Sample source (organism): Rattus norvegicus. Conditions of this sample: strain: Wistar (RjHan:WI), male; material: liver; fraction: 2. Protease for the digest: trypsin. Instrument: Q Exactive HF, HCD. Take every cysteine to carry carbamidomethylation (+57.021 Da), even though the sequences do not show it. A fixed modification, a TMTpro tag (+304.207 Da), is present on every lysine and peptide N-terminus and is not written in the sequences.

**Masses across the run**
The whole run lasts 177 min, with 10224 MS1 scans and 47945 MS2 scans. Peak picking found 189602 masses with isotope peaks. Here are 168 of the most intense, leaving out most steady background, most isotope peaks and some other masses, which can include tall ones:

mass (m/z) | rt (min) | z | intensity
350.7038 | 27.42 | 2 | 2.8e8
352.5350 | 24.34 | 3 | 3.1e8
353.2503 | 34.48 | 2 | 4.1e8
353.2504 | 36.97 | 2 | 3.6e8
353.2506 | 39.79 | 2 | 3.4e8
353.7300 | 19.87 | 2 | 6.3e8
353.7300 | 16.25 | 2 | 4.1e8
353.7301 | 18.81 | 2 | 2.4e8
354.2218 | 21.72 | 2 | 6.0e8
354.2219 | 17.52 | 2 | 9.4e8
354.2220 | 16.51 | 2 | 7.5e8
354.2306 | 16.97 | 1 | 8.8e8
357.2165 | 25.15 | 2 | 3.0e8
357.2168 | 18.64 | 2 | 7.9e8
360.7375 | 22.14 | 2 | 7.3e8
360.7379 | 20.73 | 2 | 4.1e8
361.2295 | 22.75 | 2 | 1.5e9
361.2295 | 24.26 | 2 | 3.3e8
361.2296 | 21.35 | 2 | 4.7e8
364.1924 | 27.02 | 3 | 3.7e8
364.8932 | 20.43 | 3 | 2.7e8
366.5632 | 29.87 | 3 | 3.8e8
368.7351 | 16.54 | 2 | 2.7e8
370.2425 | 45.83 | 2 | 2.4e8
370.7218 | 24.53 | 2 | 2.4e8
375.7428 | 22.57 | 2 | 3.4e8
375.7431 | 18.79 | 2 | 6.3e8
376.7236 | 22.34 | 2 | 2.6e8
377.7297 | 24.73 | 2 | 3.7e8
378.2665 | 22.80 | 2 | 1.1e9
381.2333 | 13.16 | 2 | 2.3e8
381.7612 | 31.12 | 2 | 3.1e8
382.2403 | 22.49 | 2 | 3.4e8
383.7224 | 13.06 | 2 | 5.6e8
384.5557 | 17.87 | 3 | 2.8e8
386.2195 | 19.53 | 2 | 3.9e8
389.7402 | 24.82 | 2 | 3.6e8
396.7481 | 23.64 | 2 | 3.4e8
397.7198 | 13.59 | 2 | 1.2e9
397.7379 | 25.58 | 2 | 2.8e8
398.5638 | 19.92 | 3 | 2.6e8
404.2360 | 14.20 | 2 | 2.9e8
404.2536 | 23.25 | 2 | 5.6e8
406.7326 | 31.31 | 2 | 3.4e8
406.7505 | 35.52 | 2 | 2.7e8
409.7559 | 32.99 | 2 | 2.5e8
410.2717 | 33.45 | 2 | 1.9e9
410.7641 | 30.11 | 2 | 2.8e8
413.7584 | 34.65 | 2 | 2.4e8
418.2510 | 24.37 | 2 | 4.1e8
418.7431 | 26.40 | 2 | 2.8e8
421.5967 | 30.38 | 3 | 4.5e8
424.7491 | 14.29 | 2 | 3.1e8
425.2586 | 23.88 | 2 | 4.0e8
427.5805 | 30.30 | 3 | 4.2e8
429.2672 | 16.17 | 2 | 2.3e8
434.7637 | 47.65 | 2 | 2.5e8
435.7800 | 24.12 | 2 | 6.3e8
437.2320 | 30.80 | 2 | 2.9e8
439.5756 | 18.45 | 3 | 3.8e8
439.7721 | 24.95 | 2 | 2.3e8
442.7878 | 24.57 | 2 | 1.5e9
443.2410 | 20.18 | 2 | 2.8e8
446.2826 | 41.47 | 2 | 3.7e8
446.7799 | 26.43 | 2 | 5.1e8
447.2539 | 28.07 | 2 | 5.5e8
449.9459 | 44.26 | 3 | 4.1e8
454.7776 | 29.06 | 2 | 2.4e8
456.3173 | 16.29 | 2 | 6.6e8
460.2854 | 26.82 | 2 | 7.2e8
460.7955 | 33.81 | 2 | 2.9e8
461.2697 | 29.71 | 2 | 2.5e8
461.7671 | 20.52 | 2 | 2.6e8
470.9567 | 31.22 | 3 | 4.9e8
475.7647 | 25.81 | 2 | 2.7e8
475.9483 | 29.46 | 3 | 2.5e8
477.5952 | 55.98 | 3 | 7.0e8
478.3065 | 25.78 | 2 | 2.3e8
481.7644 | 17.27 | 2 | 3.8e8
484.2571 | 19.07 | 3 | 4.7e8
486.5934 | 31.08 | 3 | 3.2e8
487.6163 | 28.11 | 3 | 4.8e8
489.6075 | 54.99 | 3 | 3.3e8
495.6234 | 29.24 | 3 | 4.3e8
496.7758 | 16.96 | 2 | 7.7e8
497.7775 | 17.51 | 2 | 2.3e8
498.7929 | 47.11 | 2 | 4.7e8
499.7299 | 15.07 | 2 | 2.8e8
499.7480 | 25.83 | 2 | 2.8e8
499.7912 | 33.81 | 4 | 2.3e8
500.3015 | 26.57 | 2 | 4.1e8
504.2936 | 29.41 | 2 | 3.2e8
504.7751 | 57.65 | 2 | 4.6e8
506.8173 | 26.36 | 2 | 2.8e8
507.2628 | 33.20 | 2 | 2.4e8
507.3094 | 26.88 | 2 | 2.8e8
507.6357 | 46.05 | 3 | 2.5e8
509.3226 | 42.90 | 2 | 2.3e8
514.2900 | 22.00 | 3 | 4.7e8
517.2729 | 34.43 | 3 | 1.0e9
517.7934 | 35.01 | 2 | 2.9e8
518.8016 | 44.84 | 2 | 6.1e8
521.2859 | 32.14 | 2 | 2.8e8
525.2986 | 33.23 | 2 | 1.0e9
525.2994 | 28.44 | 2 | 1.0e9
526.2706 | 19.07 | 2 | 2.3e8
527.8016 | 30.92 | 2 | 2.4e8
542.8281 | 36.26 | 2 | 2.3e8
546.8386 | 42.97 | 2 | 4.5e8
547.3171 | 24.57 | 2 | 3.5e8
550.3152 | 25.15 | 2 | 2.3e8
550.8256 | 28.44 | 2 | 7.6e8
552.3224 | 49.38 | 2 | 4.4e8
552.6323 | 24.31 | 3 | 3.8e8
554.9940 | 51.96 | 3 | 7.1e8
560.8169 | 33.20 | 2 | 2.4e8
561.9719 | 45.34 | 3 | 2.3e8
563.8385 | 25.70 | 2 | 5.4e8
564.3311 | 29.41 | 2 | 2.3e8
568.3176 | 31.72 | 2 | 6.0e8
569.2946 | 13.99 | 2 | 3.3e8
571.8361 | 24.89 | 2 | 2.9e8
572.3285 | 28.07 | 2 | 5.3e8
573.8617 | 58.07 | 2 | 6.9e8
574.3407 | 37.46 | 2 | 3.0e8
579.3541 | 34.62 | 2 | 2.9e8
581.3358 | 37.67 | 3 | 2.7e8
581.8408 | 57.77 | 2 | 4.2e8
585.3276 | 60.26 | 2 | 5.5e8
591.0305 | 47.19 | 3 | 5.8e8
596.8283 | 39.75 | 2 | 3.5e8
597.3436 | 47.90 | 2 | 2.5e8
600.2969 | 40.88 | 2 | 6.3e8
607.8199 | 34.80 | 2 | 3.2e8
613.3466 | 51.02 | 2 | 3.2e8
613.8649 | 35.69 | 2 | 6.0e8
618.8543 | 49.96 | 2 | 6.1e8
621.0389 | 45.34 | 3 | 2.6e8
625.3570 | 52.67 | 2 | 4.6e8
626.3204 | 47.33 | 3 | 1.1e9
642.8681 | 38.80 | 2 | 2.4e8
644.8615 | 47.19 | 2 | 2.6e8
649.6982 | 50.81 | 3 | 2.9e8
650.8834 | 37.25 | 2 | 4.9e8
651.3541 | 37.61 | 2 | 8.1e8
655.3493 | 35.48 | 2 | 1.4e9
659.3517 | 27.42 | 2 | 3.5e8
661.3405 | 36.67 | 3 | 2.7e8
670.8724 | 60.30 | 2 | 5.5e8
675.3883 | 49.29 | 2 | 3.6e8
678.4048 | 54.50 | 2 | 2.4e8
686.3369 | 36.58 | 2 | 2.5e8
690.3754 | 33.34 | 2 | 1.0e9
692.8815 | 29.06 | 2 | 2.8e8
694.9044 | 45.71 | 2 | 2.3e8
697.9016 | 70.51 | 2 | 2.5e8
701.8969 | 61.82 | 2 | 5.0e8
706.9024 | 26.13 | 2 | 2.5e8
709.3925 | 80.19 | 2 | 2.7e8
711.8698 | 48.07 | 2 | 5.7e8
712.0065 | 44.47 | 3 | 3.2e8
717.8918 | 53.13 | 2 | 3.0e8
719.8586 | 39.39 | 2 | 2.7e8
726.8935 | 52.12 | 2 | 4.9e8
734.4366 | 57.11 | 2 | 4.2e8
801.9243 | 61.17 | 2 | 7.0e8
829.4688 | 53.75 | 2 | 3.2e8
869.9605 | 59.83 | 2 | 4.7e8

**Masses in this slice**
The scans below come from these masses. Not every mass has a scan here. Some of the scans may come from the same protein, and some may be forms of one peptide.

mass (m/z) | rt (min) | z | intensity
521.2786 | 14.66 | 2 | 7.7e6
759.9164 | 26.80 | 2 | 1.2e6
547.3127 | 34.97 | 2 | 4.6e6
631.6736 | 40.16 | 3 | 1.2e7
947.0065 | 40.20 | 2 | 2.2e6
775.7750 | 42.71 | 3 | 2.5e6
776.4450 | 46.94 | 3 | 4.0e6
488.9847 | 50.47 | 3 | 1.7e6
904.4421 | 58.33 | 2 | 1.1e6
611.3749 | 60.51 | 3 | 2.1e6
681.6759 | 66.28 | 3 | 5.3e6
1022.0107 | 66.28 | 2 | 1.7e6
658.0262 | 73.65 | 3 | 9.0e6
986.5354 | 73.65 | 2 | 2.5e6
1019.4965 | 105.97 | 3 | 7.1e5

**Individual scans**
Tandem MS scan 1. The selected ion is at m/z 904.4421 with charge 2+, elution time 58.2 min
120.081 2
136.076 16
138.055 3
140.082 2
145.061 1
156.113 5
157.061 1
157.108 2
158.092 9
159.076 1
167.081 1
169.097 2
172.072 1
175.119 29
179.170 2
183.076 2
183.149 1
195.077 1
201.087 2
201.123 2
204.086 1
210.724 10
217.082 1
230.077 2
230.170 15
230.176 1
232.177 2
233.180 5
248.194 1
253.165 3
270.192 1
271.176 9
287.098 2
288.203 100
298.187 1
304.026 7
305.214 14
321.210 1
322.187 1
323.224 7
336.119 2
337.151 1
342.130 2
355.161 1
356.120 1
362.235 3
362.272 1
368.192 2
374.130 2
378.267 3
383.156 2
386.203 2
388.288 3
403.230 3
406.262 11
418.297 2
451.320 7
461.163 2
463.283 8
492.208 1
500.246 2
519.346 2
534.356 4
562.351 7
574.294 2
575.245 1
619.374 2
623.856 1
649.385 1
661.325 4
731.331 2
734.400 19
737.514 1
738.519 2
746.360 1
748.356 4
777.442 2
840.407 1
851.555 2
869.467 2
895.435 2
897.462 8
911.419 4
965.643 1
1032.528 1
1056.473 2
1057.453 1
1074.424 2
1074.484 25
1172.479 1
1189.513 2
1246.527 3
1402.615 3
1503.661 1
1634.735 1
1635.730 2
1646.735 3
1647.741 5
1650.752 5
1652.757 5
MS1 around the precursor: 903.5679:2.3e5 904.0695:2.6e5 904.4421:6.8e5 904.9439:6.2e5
Interpreted peaks: y2 (288.203), y1 (175.119), y9 (1074.484), b5 (734.400), imm. Y (136.076), cleaved tag (305.214), b1 (406.262), y2-NH3 (271.176), y1-NH3 (158.092), b2 (463.283), b6 (897.462), b3 (562.351), y8 (911.419), a3 (534.356), y6 (661.325), y7 (748.356), a1 (378.267), y11 (1246.527), y13 (1402.615), y3 (403.230), y3-NH3 (386.203), a6 (869.467), y10 (1189.513), SGND internal (374.130), y9-H2O (1056.473), y5 (574.294), y7-NH3 (731.331), y1-H2O (157.108), GDY internal (336.119), precursor-H2O++ (895.435), b4 (619.374), ND internal (230.077), y4-NH3 (500.246), GND internal (287.098), y9-NH3 (1057.453), GN internal (172.072), y2-H2O (270.192), b12-NH3 (1503.661), y10-NH3 (1172.479), SG internal (145.061)
Proposed sequence: TGVGDYYSSGNDLR
Estimated confidence: 99%

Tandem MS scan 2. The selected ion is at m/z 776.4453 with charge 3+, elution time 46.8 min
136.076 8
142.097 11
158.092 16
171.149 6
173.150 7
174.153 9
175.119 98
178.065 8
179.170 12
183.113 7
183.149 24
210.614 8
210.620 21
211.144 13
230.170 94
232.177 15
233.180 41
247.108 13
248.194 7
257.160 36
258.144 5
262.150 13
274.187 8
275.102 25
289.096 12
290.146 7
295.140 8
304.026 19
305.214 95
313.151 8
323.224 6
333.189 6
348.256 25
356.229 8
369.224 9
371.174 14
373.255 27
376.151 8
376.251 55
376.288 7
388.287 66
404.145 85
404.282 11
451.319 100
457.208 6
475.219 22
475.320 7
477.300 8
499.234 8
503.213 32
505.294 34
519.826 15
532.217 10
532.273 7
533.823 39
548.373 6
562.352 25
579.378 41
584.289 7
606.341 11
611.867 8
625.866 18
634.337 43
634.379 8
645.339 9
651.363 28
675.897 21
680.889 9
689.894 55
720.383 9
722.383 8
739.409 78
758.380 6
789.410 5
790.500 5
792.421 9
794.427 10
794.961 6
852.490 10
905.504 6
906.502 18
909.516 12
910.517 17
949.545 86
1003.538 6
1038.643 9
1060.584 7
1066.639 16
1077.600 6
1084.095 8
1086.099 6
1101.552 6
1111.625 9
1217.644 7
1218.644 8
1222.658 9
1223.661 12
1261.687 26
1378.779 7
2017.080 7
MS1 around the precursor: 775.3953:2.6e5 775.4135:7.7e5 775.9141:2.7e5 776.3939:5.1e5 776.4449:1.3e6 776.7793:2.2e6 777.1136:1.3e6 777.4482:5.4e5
Interpreted peaks: y1 (451.319), cleaved tag (305.214), y5 (949.545), y3 (739.409), b1 (376.251), b7++ (689.894), b3 (634.337), y2 (579.378), b4++ (533.823), b2 (505.294), y11+++ (651.363), y8 (1261.687), a1 (348.256), y2-NH3 (562.352), b6++ (625.866), b4 (1066.639), PIC internal (371.174), a3 (606.341), y4 (852.490), b7-H2O++ (680.889), a4 (1038.643), y3-NH3 (722.383), PSQ-H2O internal (295.140), PSQ internal (313.151), a2 (477.300), QPIC internal (499.234), b7 (1378.779), y6-NH3 (1060.584), b9++ (794.961), y6 (1077.600)
Proposed sequence: AEEKPSQPICQK
Estimated confidence: 99%

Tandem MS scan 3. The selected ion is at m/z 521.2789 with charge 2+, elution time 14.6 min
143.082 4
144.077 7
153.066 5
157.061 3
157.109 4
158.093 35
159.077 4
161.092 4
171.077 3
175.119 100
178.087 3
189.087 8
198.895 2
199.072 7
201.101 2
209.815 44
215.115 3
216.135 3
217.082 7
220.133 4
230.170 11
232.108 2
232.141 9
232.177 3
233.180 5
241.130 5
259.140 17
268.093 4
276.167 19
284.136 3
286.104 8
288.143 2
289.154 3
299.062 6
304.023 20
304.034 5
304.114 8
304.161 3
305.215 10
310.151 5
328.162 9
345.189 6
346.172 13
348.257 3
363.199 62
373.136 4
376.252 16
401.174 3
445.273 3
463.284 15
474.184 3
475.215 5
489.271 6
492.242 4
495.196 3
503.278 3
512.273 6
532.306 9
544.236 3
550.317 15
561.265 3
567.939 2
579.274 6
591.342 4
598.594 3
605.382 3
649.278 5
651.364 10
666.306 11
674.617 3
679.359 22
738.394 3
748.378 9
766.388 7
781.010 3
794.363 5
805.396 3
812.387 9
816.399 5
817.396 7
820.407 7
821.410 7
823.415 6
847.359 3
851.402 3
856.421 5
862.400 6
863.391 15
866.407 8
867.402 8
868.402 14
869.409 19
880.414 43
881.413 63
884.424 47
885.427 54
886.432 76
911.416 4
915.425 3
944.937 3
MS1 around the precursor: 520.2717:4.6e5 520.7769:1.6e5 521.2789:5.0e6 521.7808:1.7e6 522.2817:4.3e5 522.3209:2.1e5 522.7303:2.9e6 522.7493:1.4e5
Interpreted peaks: y1 (175.119), y3 (363.199), y1-NH3 (158.093), b4 (679.359), y2 (276.167), y2-NH3 (259.140), b1 (376.252), b3 (550.317), b2 (463.284), y3-NH3 (346.172), y6 (666.306), cleaved tag (305.215), a4 (651.364), b5-H2O (748.378), b3-H2O (532.306), SSE-H2O internal (286.104), SSE internal (304.114), b5 (766.388), y5 (579.274), y3-H2O (345.189), precursor-H2O++ (512.273), y6-NH3 (649.278), y4-NH3 (475.215), y1-H2O (157.109), y4 (492.242), a1 (348.257), b2-H2O (445.273), a5 (738.394), y5-H2O (561.265)
Proposed sequence: ASSESTR
Estimated confidence: 99%

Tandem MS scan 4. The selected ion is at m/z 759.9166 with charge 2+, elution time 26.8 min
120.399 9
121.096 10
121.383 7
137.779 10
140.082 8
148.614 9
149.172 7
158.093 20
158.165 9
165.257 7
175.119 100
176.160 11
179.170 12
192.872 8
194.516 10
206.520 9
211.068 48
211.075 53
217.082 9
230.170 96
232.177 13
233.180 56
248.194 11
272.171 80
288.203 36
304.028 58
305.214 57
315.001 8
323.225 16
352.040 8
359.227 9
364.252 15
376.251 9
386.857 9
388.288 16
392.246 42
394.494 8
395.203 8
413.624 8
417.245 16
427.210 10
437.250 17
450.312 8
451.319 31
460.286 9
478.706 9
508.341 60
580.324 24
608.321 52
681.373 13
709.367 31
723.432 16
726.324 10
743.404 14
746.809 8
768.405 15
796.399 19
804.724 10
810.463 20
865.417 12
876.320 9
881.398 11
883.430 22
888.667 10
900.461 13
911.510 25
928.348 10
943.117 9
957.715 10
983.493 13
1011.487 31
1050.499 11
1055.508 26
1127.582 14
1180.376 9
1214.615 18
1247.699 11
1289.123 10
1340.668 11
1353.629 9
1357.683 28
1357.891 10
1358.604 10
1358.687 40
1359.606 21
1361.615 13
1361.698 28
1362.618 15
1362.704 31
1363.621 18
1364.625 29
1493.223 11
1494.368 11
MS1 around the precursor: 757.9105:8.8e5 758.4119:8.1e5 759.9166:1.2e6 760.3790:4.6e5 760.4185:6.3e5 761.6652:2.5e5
Interpreted peaks: y2 (508.341), cleaved tag (305.214), b3 (608.321), b1 (392.246), b7 (1011.487), y1 (451.319), b4 (709.367), y6 (911.510), a3 (580.324), b6 (883.430), y5 (810.463), b5 (796.399), y4 (723.432), a5 (768.405), a1 (364.252), y8 (1127.582), a7 (983.493), a4 (681.373), b6-H2O (865.417), b8-H2O (1050.499)
Proposed sequence: SSETSSQGK
Estimated confidence: 99%

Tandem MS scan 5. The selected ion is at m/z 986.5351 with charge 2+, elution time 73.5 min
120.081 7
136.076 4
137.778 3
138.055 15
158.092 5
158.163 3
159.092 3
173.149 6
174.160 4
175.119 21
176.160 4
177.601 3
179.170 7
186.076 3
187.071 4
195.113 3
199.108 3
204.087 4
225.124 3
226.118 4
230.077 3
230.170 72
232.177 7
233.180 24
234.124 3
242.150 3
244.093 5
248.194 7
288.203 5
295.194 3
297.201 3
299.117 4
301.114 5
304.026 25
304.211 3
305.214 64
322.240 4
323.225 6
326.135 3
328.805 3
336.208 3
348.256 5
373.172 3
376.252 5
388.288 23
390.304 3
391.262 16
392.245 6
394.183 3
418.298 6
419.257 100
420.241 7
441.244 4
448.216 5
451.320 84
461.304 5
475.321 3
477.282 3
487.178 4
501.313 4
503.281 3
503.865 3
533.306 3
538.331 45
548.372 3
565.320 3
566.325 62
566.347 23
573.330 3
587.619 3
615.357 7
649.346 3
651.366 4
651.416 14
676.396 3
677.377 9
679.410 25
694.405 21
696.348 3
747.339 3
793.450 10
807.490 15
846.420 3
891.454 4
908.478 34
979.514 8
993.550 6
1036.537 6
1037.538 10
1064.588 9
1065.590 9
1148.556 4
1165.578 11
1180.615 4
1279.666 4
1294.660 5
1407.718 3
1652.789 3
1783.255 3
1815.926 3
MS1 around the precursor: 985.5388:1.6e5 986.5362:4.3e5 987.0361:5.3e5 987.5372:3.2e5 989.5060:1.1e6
Interpreted peaks: b1 (419.257), y1 (451.320), cleaved tag (305.214), b2 (566.325), a2 (538.331), b5 (908.478), b3 (679.410), y2 (566.347), y3 (694.405), a1 (391.262), y4 (807.490), a3 (651.416), b8 (1165.578), b4 (793.450), y3-NH3 (677.377), y7 isotope (1065.590), y7 (1064.588), b6 (979.514), imm. F (120.081), y6 (993.550), b7 (1036.537), QD internal (244.093), NDA internal (301.114), b5-NH3 (891.454), DA internal (187.071), b8-NH3 (1148.556), IQ internal (242.150), ND internal (230.077), y3-H2O (676.396)
Proposed sequence: NFINDAGEIQDK
Estimated confidence: 99%

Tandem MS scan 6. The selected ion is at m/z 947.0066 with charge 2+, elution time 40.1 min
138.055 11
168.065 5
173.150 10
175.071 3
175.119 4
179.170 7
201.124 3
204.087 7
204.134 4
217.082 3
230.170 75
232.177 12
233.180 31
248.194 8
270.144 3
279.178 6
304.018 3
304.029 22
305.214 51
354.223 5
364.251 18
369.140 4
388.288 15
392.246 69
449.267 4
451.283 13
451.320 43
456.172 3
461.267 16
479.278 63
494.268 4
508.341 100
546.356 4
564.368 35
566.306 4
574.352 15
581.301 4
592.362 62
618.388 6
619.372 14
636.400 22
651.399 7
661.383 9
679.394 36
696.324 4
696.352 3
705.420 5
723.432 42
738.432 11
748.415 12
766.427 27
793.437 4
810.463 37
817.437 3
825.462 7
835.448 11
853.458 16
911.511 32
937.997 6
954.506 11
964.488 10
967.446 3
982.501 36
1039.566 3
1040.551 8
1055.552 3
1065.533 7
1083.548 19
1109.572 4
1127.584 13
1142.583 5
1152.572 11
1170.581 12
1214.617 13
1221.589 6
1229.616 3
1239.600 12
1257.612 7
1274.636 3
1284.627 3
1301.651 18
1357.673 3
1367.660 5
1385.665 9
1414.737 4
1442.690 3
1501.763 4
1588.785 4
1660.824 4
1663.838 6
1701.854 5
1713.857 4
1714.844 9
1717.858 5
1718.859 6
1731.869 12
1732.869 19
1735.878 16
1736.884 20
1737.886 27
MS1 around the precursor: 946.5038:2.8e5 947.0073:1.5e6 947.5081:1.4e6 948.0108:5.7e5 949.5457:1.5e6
Compared with scan 4, this peptide measures about 374.18 Da heavier. The peaks in common include scan 4's b1, y1, y2, y4, y5, y6 and y8. Moved by the same mass: that scan's b3 to 982.501 (b7 here), b4 to 1083.548 (b8 here), b5 to 1170.581 (b9 here), b6 to 1257.612 (b10 here), b7 to 1385.665 (b11 here).
Interpreted peaks: y2 (508.341), b1 (392.246), b2 (479.278), b3 (592.362), cleaved tag (305.214), y1 (451.320), y4 (723.432), y5 (810.463), b7 (982.501), b4 (679.394), a3 (564.368), y6 (911.511), b5 (766.427), y3 (636.400), b8 (1083.548), a1 (364.251), y10 (1301.651), b6 (853.458), b2-H2O (461.267), b3-H2O (574.352), y3-NH3 (619.372), a2 (451.283), y9 (1214.617), y8 (1127.584), b10-H2O (1239.600), b5-H2O (748.415), b9 (1170.581), b6-H2O (835.448), a7 (954.506), a5 (738.432), b9-H2O (1152.572), b7-H2O (964.488), b4-H2O (661.383), b11 (1385.665), y7 (1040.551), a4 (651.399), a6 (825.462), b8-H2O (1065.533), b10 (1257.612), y3-H2O (618.388), precursor-H2O++ (937.997), a9 (1142.583), b11-H2O (1367.660), y4-H2O (705.420), y12 (1501.763), y8-H2O (1109.572), y11 (1414.737), y5-NH3 (793.437), b12 (1442.690), SL internal (201.124), a11 (1357.673), SE internal (217.082), a8 (1055.552), y10-NH3 (1284.627), SS internal (175.071), a10 (1229.616)
Proposed sequence: SSLSSSETSSQGK
Estimated confidence: 99%

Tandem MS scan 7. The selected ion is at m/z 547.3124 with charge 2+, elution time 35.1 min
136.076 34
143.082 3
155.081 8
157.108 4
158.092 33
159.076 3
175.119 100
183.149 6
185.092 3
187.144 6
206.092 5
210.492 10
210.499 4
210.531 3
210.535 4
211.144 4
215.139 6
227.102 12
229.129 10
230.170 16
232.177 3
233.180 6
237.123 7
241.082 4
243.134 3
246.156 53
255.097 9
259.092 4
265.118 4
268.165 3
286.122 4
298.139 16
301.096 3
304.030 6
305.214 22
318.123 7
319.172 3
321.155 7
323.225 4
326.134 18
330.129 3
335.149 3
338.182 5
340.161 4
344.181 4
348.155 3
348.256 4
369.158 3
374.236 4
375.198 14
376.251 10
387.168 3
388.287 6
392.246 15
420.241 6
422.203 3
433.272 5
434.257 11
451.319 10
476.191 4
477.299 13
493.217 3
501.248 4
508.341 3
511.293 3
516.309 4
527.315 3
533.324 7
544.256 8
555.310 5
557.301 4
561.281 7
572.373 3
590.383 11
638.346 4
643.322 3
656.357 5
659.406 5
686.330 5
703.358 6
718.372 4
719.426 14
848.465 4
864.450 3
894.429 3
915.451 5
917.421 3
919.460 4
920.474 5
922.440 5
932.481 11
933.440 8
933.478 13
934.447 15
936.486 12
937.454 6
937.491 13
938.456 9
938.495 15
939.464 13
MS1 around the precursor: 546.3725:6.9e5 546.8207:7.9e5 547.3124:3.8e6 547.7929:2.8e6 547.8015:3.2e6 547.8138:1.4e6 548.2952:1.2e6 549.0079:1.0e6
Interpreted peaks: y1 (175.119), y2 (246.156), y1-NH3 (158.092), cleaved tag (305.214), b4 (719.426), y3 (375.198), b2 (477.299), b3 (590.383), b1 (376.251), y2-NH3 (229.129), y1-H2O (157.108), b5 (848.465), TLE internal (344.181), a1 (348.256), y6 (718.372), EEA internal (330.129), b3-H2O (572.373)
Proposed sequence: ATLEEAR
Estimated confidence: 99%

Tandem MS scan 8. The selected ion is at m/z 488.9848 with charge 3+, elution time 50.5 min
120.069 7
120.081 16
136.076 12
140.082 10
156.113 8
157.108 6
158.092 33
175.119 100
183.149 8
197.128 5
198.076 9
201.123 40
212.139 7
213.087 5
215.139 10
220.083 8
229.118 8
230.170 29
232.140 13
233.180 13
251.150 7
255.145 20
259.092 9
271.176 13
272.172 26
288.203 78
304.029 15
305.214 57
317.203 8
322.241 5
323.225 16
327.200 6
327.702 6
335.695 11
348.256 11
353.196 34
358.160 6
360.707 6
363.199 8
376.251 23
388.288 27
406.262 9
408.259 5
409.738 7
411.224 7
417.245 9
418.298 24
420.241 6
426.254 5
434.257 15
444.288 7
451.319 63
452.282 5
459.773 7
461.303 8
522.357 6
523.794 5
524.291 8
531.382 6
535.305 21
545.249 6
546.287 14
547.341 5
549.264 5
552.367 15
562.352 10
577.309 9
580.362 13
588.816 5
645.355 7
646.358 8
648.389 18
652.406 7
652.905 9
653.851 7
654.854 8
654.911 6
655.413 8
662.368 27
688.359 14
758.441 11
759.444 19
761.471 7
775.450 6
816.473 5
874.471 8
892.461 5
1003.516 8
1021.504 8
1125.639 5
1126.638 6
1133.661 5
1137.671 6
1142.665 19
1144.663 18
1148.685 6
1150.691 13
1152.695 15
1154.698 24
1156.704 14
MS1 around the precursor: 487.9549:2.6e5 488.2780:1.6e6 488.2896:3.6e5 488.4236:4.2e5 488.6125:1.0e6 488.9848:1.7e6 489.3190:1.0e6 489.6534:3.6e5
Interpreted peaks: y1 (175.119), cleaved tag (305.214), y1-NH3 (158.092), y2 (272.172), b2 (535.305), y2-NH3 (255.145), b3 (648.389), b1 (406.262), b4 (761.471), y1-H2O (157.108)
Proposed sequence: TELLKPR
Estimated confidence: 95%
Apparently also in the isolation window: REDLVEEIR/3 at m/z 488.28, with y2 (288.203), y3 (417.245), y4 (546.287), y5 (645.355), y6 (758.441)

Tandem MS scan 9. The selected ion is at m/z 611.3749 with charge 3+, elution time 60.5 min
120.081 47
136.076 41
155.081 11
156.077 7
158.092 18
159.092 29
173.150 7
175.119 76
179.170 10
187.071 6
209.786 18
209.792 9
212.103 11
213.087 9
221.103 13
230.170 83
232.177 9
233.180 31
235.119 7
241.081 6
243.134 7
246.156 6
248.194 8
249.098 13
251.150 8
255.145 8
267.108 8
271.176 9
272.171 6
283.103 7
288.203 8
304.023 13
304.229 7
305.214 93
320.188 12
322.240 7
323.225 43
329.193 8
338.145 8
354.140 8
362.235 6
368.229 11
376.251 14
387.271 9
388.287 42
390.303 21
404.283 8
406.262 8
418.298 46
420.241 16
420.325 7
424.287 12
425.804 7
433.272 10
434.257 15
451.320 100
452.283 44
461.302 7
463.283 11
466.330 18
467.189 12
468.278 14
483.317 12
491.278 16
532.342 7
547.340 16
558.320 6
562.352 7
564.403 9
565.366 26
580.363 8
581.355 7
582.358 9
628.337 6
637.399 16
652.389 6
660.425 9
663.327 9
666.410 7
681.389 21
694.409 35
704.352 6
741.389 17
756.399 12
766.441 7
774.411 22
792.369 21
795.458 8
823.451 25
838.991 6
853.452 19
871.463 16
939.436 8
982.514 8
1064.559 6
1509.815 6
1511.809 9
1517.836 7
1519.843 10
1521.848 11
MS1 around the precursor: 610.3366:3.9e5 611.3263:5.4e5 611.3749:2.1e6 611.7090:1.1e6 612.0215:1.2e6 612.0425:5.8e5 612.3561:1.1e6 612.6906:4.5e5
Interpreted peaks: y1 (451.320), cleaved tag (305.214), b1 (418.298), imm. W (159.092), a1 (390.303), y2 (637.399), y5 (982.514), b2++ (425.804), y3 (766.441)
Proposed sequence: LKSEEWK
Estimated confidence: 55%

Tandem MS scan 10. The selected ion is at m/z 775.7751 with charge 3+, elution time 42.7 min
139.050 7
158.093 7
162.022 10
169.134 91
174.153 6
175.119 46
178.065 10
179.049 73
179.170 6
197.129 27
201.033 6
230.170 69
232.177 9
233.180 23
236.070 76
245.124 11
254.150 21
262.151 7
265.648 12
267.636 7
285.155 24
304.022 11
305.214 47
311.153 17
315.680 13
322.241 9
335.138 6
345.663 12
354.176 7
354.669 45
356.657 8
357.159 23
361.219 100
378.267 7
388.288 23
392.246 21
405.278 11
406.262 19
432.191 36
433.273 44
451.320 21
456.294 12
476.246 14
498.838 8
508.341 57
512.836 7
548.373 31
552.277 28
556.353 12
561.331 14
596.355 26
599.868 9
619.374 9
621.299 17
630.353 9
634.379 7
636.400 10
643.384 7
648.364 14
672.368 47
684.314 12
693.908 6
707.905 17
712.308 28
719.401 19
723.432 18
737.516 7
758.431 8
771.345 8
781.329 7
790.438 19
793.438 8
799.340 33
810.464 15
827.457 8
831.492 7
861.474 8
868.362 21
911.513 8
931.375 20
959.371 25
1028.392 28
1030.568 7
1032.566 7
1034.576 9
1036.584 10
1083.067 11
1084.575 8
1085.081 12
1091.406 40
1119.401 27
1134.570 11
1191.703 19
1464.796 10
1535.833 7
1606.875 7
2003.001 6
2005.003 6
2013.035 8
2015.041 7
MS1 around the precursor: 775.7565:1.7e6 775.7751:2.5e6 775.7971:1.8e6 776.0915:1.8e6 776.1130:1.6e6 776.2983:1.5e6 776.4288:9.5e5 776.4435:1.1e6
Compared with scan 6, this peptide measures about 432.30 Da heavier. Recurring here: scan 6's y1, y2, y3, y4, y5 and y6.
Interpreted peaks: y2 (508.341), cleaved tag (305.214), y1 (451.320), y4 (723.432), b8++ (707.905), y5 (810.464), b3++ (456.294), b5++ (556.353), y3 (636.400), y3-NH3 (619.374), b6++ (599.868), y6 (911.513), b9++ (758.431), y5-NH3 (793.438), b7++ (643.384), b7-H2O++ (634.379), b1 (737.516), b4++ (512.836)
Proposed sequence: KSSLSSSETSSQGK
Estimated confidence: 90%

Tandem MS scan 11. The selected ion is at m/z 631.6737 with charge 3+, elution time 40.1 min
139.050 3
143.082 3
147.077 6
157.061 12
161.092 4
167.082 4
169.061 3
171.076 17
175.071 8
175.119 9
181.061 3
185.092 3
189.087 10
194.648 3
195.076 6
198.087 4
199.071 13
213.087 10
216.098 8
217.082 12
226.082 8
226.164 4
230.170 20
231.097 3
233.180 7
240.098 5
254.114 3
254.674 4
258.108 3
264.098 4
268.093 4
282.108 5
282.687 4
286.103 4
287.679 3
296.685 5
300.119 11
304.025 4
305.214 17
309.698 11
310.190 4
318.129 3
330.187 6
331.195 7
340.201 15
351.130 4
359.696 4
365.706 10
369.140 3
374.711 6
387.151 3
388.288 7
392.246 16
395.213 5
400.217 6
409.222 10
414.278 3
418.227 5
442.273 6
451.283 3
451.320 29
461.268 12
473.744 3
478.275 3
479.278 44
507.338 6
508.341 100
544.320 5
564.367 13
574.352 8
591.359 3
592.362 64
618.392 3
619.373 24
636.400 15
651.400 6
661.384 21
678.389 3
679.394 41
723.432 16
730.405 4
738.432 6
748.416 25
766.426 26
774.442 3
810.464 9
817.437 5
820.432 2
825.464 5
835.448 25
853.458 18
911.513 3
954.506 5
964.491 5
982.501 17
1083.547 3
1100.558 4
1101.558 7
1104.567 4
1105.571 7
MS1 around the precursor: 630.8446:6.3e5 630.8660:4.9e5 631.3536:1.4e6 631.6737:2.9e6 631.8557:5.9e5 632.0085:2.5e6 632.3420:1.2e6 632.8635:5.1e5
Same neutral mass as scan 6, at another charge and at about the same time. Recurring here: that scan's b7, b8, y1, y2, y3, y4, y5 and y6.
Interpreted peaks: y2 (508.341), b3 (592.362), b2 (479.278), b4 (679.394), y1 (451.320), b5 (766.426), b6-H2O (835.448), b5-H2O (748.416), y3-NH3 (619.373), b4-H2O (661.384), b6 (853.458), cleaved tag (305.214), TS-H2O internal (171.076), b7 (982.501), y4 (723.432), b1 (392.246), y3 (636.400), a3 (564.367), SE-H2O internal (199.071), SE internal (217.082), SS-H2O internal (157.061), b2-H2O (461.268), SET-H2O internal (300.119), ET-H2O internal (213.087), TS internal (189.087), y5 (810.464), SS internal (175.071), b3-H2O (574.352), SQ internal (216.098), SS-CO internal (147.077), a5 (738.432), a4 (651.400), a7 (954.506), a6 (825.464), b7-H2O (964.491), TS-CO internal (161.092), y1++ (226.164), y2++ (254.674), y3-NH3++ (310.190), SQ-H2O internal (198.087), b8 (1083.547), y3-H2O (618.392), SET internal (318.129), a2 (451.283), ET internal (231.097), y6 (911.513)
Proposed sequence: SSLSSSETSSQGK
Estimated confidence: 99%

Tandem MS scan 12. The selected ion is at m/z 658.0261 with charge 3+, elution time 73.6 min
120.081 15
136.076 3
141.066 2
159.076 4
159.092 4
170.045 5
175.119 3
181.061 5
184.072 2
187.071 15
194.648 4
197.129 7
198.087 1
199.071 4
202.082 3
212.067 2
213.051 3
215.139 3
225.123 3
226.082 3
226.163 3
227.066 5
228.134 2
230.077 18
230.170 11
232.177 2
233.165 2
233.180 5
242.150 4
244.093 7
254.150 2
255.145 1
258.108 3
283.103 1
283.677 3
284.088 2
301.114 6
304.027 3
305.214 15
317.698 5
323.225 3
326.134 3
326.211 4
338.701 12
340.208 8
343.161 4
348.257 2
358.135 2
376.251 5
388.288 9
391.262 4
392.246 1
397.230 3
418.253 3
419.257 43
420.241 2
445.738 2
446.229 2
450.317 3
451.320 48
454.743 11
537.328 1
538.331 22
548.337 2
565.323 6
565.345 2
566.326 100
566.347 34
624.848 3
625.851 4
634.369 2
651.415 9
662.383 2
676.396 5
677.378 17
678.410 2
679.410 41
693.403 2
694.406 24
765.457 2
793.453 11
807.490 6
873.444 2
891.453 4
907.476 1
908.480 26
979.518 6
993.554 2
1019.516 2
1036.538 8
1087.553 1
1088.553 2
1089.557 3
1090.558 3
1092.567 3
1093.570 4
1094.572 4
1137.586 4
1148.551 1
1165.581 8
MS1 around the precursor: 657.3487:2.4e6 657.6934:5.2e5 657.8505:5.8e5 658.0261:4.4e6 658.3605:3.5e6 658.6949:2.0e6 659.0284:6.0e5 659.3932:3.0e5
Same neutral mass as scan 5, at another charge and at about the same time. Shared peaks include that scan's b6, b7, b8, y1, y2, y3, y4 and y6.
Interpreted peaks: b2 (566.326), y1 (451.320), b1 (419.257), b3 (679.410), y2 (566.347), b5 (908.480), y3 (694.406), a2 (538.331), ND internal (230.077), y3-NH3 (677.378), DA internal (187.071), cleaved tag (305.214), imm. F (120.081), y3-H2O++ (338.701), b4 (793.453), a3 (651.415), b8 (1165.581), b7 (1036.538), QD internal (244.093), y4 (807.490), b6 (979.518), NDA internal (301.114), y3-H2O (676.396), IQ internal (242.150), IND internal (343.161), b5-NH3 (891.453), DA-CO internal (159.076), a8 (1137.586), a1 (391.262), AGE internal (258.108), ND-CO internal (202.082), y1++ (226.163), y2++ (283.677), y2-H2O (548.337), NDAG internal (358.135), b7-NH3 (1019.516), IN internal (228.134), b3-NH3 (662.383), a4 (765.457), y6 (993.554), b8-NH3 (1148.551)
Proposed sequence: NFINDAGEIQDK
Estimated confidence: 99%

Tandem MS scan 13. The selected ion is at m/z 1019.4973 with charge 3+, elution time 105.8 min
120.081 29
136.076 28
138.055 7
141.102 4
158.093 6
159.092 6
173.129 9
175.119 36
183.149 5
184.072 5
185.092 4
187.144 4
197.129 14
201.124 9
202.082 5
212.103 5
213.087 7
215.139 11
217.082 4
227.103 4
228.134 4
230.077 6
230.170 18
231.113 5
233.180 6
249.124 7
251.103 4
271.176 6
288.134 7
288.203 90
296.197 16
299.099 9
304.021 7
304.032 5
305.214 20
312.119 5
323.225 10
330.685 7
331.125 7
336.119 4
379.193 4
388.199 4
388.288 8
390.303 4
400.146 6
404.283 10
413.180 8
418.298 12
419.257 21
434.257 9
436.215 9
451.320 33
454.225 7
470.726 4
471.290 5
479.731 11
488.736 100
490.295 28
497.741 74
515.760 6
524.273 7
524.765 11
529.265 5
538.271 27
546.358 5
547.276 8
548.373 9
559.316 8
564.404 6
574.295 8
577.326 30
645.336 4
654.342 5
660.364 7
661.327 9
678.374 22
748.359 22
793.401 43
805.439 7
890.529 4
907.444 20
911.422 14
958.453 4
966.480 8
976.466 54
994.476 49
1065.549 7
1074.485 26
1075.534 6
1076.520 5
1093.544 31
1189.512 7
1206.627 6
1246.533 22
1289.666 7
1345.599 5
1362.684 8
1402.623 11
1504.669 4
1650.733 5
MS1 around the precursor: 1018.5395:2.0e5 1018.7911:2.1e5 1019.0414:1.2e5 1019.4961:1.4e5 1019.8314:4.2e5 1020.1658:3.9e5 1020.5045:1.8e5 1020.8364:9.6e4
Compared with scan 1, the neutral mass is about 1248.60 Da heavier. The peaks in common include that scan's y5, y6, y7, y8, y9, y10, y11 and y13.
Interpreted peaks: y2 (288.203), b7-H2O (976.466), b7 (994.476), b5 (793.401), y1 (175.119), b8 (1093.544), b3 (577.326), imm. F (120.081), imm. Y (136.076), b2 (490.295), y9 (1074.485), y11 (1246.533), b4 (678.374), y7 (748.359), b1 (419.257), cleaved tag (305.214), b6 (907.444), IT-H2O internal (197.129), y8 (911.422), y13 (1402.623), IT internal (215.139), y6 (661.327), TV internal (201.124), TV-CO internal (173.129), y5 (574.295), b3-H2O (559.316), a7 (966.480), a8 (1065.549), b10-H2O (1289.666), FT internal (249.124), y10 (1189.512), b4-H2O (660.364), TDN internal (331.125), DN internal (230.077), b9 (1206.627), y2-NH3 (271.176), y1-NH3 (158.093), NS-H2O internal (184.072), NS internal (202.082), y15 (1650.733), FT-H2O internal (231.113), y12 (1345.599), b8-NH3 (1076.520), TD internal (217.082), YS internal (251.103), IT-CO internal (187.144), GDY internal (336.119)
Proposed sequence: NASTDNSVITVFTGVGDYYSSGNDLR
Estimated confidence: 99%

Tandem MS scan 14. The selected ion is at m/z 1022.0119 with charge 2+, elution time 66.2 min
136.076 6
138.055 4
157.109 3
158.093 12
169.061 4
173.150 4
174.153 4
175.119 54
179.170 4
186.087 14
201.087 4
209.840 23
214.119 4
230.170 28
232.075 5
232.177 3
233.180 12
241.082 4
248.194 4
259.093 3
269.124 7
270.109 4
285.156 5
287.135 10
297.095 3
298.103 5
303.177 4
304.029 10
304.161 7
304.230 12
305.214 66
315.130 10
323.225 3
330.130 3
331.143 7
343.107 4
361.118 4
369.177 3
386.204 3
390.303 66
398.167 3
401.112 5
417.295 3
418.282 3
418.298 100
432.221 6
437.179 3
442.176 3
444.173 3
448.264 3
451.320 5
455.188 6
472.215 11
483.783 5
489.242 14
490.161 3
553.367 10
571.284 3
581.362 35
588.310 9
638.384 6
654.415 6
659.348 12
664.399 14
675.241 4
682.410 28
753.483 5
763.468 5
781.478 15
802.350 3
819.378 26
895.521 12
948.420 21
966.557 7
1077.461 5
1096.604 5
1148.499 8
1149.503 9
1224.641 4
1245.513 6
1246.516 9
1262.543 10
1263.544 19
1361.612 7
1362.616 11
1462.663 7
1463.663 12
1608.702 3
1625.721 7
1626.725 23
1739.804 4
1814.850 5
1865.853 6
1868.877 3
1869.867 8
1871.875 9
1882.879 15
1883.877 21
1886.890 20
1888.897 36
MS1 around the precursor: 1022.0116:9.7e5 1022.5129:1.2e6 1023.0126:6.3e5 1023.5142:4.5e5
Interpreted peaks: b1 (418.298), a1 (390.303), cleaved tag (305.214), y1 (175.119), b2 (581.362), b3 (682.410), y7 (819.378), y8 (948.420), b4 (781.478), y4 (489.242), NA internal (186.087), b3-H2O (664.399), y1-NH3 (158.093), y6 (659.348), b5 (895.521), y4-NH3 (472.215), y12 isotope (1362.616), y11 (1262.543), NAE internal (315.130), y2-NH3 (287.135), a2 (553.367), y5 (588.310), y10 isotope (1149.503), y10 (1148.499), y12 (1361.612), y14 (1625.721), b6 (966.557), y13 (1462.663), CAV internal (331.143), y2 (304.161), a3 (654.415), imm. Y (136.076), y11-NH3 (1245.513), y3 (432.221), CA internal (232.075), y9 (1077.461), VNA internal (285.156), a4 (753.483), b4-H2O (763.468), ECA internal (361.118), AE internal (201.087), ECA-H2O internal (343.107), VN internal (214.119), EE-H2O internal (241.082), b8 (1224.641), y5-NH3 (571.284), AEEC internal (490.161), EE internal (259.093), TVNA internal (386.204), y1-H2O (157.109), AEE internal (330.130), NAEE internal (444.173), y14-NH3 (1608.702), y7-NH3 (802.350)
Proposed sequence: LYTVNAEECAVGQER
Estimated confidence: 99%

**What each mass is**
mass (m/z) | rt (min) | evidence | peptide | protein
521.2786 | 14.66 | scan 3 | ASSESTR | Tbl2
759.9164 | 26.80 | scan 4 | SSETSSQGK | Eci3
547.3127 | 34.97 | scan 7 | ATLEEAR | Npepps
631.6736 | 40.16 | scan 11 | SSLSSSETSSQGK | Eci3
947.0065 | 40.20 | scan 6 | SSLSSSETSSQGK | Eci3
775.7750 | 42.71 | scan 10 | KSSLSSSETSSQGK | Eci3
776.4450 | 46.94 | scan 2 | AEEKPSQPICQK | Tbl2
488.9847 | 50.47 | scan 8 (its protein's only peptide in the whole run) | TELLKPR | Cdo1 (rests on one peptide)
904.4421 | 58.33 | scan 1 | TGVGDYYSSGNDLR | Eci3
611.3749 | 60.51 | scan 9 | LKSEEWK (uncertain) | Eci3, if the peptide is right
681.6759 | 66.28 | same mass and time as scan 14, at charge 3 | LYTVNAEECAVGQER | Eci3
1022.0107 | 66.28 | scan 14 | LYTVNAEECAVGQER | Eci3
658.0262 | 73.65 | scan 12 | NFINDAGEIQDK | Eci3
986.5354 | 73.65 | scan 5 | NFINDAGEIQDK | Eci3
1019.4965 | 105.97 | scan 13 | NASTDNSVITVFTGVGDYYSSGNDLR | Eci3

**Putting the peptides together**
- Scans 1, 4, 5, 6, 10, 11, 12, 13 and 14: 7 peptides of Enoyl-CoA delta isomerase 2 (Eci3, A0A0G2K277). These scans cover residues 78-91, 140-177 and 321-335 of its 355 residues. Scan 9 may belong here too.
- Scans 2 and 3: 2 peptides of Transducin beta-like protein 2 (Tbl2, A6J0E6). These scans cover residues 34-45 and 414-420 of its 442 residues.